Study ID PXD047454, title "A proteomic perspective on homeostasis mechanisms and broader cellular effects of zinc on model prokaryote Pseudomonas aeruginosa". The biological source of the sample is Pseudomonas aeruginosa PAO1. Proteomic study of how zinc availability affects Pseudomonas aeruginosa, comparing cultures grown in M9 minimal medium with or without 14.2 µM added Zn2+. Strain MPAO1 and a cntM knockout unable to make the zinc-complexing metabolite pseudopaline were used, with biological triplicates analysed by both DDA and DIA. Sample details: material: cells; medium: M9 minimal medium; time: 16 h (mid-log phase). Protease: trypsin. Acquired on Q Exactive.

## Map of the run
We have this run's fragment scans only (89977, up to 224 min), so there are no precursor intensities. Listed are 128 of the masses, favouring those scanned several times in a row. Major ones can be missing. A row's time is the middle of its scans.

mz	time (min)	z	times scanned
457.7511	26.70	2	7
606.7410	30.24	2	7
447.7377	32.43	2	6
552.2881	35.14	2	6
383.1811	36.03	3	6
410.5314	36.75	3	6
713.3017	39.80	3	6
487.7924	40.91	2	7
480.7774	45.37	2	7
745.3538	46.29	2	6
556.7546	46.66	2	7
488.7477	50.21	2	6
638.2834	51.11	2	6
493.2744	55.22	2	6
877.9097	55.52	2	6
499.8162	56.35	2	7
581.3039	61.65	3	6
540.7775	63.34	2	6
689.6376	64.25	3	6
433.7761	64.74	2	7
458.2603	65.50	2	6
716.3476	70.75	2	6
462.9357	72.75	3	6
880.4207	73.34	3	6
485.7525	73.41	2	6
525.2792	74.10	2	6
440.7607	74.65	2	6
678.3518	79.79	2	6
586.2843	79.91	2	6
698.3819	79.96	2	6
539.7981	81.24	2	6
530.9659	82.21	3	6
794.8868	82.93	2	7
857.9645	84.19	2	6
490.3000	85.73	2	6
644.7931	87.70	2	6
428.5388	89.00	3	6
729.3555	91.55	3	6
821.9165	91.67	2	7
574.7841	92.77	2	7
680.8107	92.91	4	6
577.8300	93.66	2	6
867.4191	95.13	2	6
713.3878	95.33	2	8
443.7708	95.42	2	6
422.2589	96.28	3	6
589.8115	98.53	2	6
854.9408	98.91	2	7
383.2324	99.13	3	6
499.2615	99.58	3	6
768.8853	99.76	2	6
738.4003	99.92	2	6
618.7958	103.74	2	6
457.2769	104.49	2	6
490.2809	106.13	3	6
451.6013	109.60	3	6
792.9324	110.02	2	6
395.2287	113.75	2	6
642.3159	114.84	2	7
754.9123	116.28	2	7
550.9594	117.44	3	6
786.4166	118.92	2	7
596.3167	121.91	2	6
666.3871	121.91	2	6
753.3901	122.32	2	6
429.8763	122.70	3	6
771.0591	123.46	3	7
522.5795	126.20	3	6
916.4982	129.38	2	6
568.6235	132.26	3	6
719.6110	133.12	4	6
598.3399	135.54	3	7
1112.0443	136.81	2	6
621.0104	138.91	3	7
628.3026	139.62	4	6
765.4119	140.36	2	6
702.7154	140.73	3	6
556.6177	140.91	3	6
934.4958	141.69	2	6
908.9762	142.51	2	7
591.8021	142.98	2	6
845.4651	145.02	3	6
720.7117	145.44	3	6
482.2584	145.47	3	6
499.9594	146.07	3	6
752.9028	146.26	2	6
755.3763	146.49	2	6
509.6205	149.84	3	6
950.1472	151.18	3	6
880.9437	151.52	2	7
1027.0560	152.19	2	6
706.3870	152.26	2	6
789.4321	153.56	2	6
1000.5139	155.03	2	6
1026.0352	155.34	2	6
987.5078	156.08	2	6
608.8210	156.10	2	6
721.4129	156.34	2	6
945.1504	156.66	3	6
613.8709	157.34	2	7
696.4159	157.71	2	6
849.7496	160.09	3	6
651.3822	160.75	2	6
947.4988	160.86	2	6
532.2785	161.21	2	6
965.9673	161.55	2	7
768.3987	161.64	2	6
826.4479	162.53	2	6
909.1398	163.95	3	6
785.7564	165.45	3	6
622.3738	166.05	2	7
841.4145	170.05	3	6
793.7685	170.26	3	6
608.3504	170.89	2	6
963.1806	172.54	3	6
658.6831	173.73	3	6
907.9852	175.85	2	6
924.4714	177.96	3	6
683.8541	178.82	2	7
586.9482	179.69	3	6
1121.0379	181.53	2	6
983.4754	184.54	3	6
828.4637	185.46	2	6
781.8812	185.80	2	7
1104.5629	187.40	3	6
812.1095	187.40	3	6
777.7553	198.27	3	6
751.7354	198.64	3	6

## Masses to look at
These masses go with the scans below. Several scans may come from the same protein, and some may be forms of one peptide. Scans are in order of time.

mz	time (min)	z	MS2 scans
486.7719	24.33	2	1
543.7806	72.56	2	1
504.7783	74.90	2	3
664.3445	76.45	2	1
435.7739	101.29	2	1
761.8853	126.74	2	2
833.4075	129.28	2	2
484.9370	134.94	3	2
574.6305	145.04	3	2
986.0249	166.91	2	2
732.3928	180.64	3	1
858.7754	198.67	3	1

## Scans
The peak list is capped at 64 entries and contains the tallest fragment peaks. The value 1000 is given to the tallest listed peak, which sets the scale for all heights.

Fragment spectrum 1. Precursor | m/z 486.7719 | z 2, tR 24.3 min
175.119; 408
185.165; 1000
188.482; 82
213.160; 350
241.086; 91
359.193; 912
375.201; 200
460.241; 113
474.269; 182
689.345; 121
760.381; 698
Identified fragments: y3 +PDK 359.19; y4 +T 460.24; y7 +AAS 689.35; y8 +A 760.38; b2 +VI 213.16; a2 185.17
Plausible peptides:
  VIAAASTPDK (prob. 90%)

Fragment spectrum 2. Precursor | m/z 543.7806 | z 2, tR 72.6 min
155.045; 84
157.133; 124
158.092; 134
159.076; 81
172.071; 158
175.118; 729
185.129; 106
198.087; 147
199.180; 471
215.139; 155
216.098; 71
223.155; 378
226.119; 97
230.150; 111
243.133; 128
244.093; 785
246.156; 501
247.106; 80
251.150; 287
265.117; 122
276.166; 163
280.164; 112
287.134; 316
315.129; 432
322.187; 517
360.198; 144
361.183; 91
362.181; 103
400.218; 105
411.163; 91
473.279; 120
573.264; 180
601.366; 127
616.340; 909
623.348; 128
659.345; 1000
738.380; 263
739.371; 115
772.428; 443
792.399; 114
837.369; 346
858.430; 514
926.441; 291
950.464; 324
Identified fragments: y1 +R 175.12; y3 +GQ 360.20; y4 +L 473.28; y6 +DA 659.35; y7 +I 772.43; b3 +AGD 244.09; b4 +A 315.13; y1-NH3 158.09; a3 216.10; a4 287.13
Plausible peptides:
  AGDAIDALGQR (prob. 99%)

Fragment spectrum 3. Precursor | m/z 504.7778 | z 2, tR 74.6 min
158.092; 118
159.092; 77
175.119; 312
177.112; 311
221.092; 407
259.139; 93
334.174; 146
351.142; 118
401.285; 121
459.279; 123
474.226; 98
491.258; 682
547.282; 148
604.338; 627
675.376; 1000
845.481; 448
Identified fragments: y1 +R 175.12; y4 +SQT 491.26; y5 +I 604.34; y6 +A 675.38; y8 +GL 845.48; b2 +YG 221.09; b3 +L 334.17; y1-NH3 158.09; y2-NH3 259.14; y4-NH3 474.23
Plausible peptides:
  YGLAISQTR (prob. 99%)

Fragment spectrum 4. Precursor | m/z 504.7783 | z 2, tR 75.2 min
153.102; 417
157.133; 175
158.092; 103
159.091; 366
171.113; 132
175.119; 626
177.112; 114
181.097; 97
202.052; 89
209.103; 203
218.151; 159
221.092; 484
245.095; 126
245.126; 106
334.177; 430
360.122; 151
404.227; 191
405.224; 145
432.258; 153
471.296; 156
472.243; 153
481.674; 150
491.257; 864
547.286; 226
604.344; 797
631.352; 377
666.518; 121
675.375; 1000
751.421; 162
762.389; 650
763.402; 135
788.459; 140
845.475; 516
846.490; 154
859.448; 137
Same precursor as scan 3. The peaks in common include that scan's b2, b3, y1, y4, y5, y6 and y8.
Identified fragments: y1 +R 175.12; y3 +QT 404.23; y4 +S 491.26; y5 +I 604.34; y6 +A 675.38; y7 +L 788.46; y8 +G 845.48; b2 +YG 221.09; b3 +L 334.18; y1-NH3 158.09; internal GL 171.11
Plausible peptides:
  YGLAISQTR (prob. 99%)

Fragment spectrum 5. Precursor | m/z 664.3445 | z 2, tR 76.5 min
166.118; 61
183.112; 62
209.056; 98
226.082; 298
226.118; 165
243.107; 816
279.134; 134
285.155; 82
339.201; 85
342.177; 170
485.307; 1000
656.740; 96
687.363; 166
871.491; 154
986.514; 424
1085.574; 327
Identified fragments: y4 485.31; y6 +SD 687.36; y8 +AI 871.49; y9 +D 986.51; y10 +V 1085.57; b2 +NQ 243.11; b3 +V 342.18; b2-NH3 226.08; internal PQ 226.12; internal PQL 339.20
Plausible peptides:
  NQVDAISDPQLK (prob. 90%)

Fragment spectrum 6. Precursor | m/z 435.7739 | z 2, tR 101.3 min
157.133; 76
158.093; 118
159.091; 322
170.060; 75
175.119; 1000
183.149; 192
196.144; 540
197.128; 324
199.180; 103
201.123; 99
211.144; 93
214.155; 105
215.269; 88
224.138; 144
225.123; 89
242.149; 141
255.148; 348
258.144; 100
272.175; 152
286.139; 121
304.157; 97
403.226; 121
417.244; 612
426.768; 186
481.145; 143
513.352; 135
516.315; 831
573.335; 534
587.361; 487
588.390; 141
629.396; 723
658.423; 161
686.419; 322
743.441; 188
Identified fragments: y1 +R 175.12; y2 +E 304.16; y3 +L 417.24; y4 +V 516.32; y5 +L 629.40; b2 +QL 242.15; y1-NH3 158.09; b2-H2O 224.14; b2-NH3 225.12; a2 214.16; precursor-H2O++ 426.77
Plausible peptides:
  QLLVLER (prob. 99%)

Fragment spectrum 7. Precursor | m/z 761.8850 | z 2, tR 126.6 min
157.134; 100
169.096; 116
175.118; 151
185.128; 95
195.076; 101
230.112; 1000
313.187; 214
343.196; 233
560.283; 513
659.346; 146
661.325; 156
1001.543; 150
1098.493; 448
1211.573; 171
Identified fragments: y6 560.28; y7 +T 661.33; b2 +TQ 230.11; b3 +L 343.20
Plausible peptides:
  TQLLFEETPGMAGK isolated at M+1 (prob. 45%)
  TQLIFEETPGMAGK isolated at M+1 (prob. 45%)
The sequence fits with Ile and with Leu.

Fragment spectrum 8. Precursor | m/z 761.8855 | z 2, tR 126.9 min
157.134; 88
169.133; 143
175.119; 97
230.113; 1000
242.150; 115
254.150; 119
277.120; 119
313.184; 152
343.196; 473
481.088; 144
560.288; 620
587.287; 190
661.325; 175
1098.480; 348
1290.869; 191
Identified fragments: y6 560.29; y7 +T 661.33; b2 +TQ 230.11; b3 +L 343.20; internal QL 242.15; internal FE 277.12
Plausible peptides:
  TQLLFEETPGMAGK isolated at M+1 (prob. 45%)
  TQLIFEETPGMAGK isolated at M+1 (prob. 45%)
The sequence fits with Ile and with Leu.

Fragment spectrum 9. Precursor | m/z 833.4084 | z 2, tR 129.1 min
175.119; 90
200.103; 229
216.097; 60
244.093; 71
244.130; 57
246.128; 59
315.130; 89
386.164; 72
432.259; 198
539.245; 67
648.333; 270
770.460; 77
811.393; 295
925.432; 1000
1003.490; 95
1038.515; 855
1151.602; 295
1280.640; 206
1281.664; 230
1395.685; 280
Identified fragments: y1 +R 175.12; y4 +GSL 432.26; y6 +SE 648.33; y7 +Y 811.39; y8 +N 925.43; y9 +I 1038.52; y10 +L 1151.60; y11 +E 1280.64; y12 +D 1395.69; b3 +AAG 200.10; b5 +AD 386.16; internal GAD 244.09; internal AGAD 315.13
Plausible peptides:
  AAGADELINYSEGSLR (prob. 99%)

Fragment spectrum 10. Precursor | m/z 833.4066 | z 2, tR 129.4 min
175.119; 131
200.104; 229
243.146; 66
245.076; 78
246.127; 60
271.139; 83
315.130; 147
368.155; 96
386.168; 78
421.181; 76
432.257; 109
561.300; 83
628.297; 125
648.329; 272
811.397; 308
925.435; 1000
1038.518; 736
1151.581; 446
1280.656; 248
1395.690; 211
The same precursor as scan 9 and at about the same time. Shared peaks include that scan's y1, y4, y6, y7, y8, y9, y11 and y12.
Identified fragments: y1 +R 175.12; y4 +GSL 432.26; y5 +E 561.30; y6 +S 648.33; y7 +Y 811.40; y8 +N 925.44; y9 +I 1038.52; y11 +EL 1280.66; y12 +D 1395.69; b3 +AAG 200.10; b4 +A 271.14; b5 +D 386.17; b7 +EL 628.30; b5-H2O 368.16; a4 243.15; internal DE 245.08; internal AGAD 315.13
Plausible peptides:
  AAGADELINYSEGSLR (prob. 99%)

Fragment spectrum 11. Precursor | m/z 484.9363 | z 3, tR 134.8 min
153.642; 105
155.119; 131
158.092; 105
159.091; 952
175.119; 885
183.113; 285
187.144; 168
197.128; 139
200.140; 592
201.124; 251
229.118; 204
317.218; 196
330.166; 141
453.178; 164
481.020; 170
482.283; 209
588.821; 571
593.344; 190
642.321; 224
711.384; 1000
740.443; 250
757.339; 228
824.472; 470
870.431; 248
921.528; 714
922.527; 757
Identified fragments: y1 +R 175.12; y4 +GIH 482.28; y7 +GAT 711.38; y8 +L 824.47; b2 +ID 229.12; b3 +T 330.17; y1-NH3 158.09; a2 201.12; immonium W 159.09
Plausible peptides:
  IDTLWLGATGIHR (prob. 99%)

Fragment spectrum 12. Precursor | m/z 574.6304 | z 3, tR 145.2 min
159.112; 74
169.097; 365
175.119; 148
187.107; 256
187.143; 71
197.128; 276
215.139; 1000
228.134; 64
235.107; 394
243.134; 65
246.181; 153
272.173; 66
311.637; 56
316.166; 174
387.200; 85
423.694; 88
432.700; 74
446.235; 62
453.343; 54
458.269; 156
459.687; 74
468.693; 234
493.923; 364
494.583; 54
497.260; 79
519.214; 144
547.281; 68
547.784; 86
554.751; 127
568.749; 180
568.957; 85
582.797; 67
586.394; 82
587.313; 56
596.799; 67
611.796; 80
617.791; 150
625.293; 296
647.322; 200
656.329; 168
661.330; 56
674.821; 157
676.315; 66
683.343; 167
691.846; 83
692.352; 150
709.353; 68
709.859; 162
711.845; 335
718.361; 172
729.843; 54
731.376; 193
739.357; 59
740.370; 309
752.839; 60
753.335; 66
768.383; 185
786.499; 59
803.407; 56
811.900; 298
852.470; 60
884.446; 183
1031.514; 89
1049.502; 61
Identified fragments: none made
Plausible peptides: none found

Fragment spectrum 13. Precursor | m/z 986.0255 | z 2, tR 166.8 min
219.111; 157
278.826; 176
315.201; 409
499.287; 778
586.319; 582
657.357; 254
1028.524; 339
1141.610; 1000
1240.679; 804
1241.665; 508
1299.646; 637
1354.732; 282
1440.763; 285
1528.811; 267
Identified fragments: y3 +PAK 315.20; y5 +PS 499.29; y6 +S 586.32; y7 +A 657.36; y10 +EEI 1028.52; y11 +L 1141.61; y12 +V 1240.68; b2 +AF 219.11
Plausible peptides:
  AFGPASSLVLEEIASPSPAK (prob. 90%)

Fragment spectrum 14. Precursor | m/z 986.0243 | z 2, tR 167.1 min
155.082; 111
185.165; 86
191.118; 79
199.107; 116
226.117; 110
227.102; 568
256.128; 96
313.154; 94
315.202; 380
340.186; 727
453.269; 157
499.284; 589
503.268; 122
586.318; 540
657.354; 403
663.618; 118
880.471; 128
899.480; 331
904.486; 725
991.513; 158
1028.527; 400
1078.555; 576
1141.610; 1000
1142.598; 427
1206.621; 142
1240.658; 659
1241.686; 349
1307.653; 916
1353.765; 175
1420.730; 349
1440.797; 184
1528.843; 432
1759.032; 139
Same precursor as scan 13 and at about the same time. Shared peaks include scan 13's y3, y5, y6, y7, y10, y11 and y12.
Identified fragments: y3 +PAK 315.20; y5 +PS 499.28; y6 +S 586.32; y7 +A 657.35; y9 +EI 899.48; y10 +E 1028.53; y11 +L 1141.61; y12 +V 1240.66; y13 +L 1353.77; y14 +S 1440.80; a2 191.12; internal GP 155.08; internal GPA 226.12; internal PAS 256.13
Plausible peptides:
  AFGPASSLVLEEIASPSPAK (prob. 99%)
Further peaks fit a co-eluting peptide: IVPELITQSSPGDLFVTR [z=2] - y8 904.49; y9 991.51; y10 1078.56; y12 1307.65

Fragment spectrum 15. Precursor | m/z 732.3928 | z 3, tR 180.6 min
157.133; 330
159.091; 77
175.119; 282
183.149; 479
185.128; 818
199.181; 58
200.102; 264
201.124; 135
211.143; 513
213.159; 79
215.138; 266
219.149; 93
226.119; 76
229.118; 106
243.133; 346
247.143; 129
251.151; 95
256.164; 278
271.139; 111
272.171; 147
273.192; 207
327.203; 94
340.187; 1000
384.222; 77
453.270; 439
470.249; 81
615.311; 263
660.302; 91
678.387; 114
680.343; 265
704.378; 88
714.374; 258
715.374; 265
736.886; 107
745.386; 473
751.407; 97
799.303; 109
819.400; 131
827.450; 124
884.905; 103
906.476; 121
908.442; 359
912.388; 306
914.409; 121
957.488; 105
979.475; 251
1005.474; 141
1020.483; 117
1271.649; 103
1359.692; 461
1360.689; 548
Identified fragments: y6 704.38; y7 +D 819.40; y8 +W 1005.47; y12 1359.69; y12++ 680.34; y13++ +L 736.89; y16++ +PLE 906.48; b2 +IA 185.13; b3 +A 256.16; b4 +Q 384.22; a2 157.13; internal AAQ 271.14; internal PLE 340.19; internal PLEL 453.27; immonium W 159.09; y12 M+1 1360.69
Plausible peptides:
  IAAQPLELPSGLWDNHLHLA (prob. 90%)

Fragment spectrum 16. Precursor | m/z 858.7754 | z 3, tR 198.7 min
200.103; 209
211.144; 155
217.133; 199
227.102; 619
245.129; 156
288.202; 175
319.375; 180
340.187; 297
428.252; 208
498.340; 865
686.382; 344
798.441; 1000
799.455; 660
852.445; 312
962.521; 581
Identified fragments: y2 +IR 288.20; y6 686.38; y7 +L 799.46; y8 +Y 962.52; b2 +AQ 200.10
Plausible peptides:
  AQMTEAIEQILNGNVYLPSDVIR (prob. 60%)

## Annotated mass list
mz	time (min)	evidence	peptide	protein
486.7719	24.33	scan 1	VIAAASTPDK	Probable oxidoreductase (Q9HTV6)
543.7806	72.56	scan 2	AGDAIDALGQR	Probable oxidoreductase (Q9HTV6)
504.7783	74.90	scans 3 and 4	YGLAISQTR	Putative beta-barrel assembly-enhancing protease (Q9I4W8)
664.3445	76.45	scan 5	NQVDAISDPQLK	Putative beta-barrel assembly-enhancing protease (Q9I4W8)
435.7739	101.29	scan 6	QLLVLER	agmR
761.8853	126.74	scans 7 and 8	TQLLFEETPGMAGK isolated at M+1 (I or L uncertain)	Putative beta-barrel assembly-enhancing protease (Q9I4W8)
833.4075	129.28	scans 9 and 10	AAGADELINYSEGSLR	Probable oxidoreductase (Q9HTV6)
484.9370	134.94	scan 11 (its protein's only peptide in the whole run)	IDTLWLGATGIHR	TIGR01459 family HAD-type hydrolase (Q9HXC6) (rests on one peptide)
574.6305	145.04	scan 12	unassigned	-
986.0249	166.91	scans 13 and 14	AFGPASSLVLEEIASPSPAK	Probable oxidoreductase (Q9HTV6)
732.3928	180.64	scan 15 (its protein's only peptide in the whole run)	IAAQPLELPSGLWDNHLHLA	DUF1513 domain-containing protein (Q9HW29) (rests on one peptide)
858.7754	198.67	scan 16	AQMTEAIEQILNGNVYLPSDVIR (uncertain)	agmR, if the peptide is right

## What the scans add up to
- Scans 1, 2, 9, 10, 13 and 14: 4 peptides of Probable oxidoreductase (PA5234, Q9HTV6). These scans cover residues 8-27, 167-176, 182-197 and 304-314 of its 325 residues.
- Scans 3, 4, 5, 7 and 8: 3 peptides of Putative beta-barrel assembly-enhancing protease (PA1005, Q9I4W8). These scans cover residues 53-64, 273-286 and 303-311 of its 477 residues.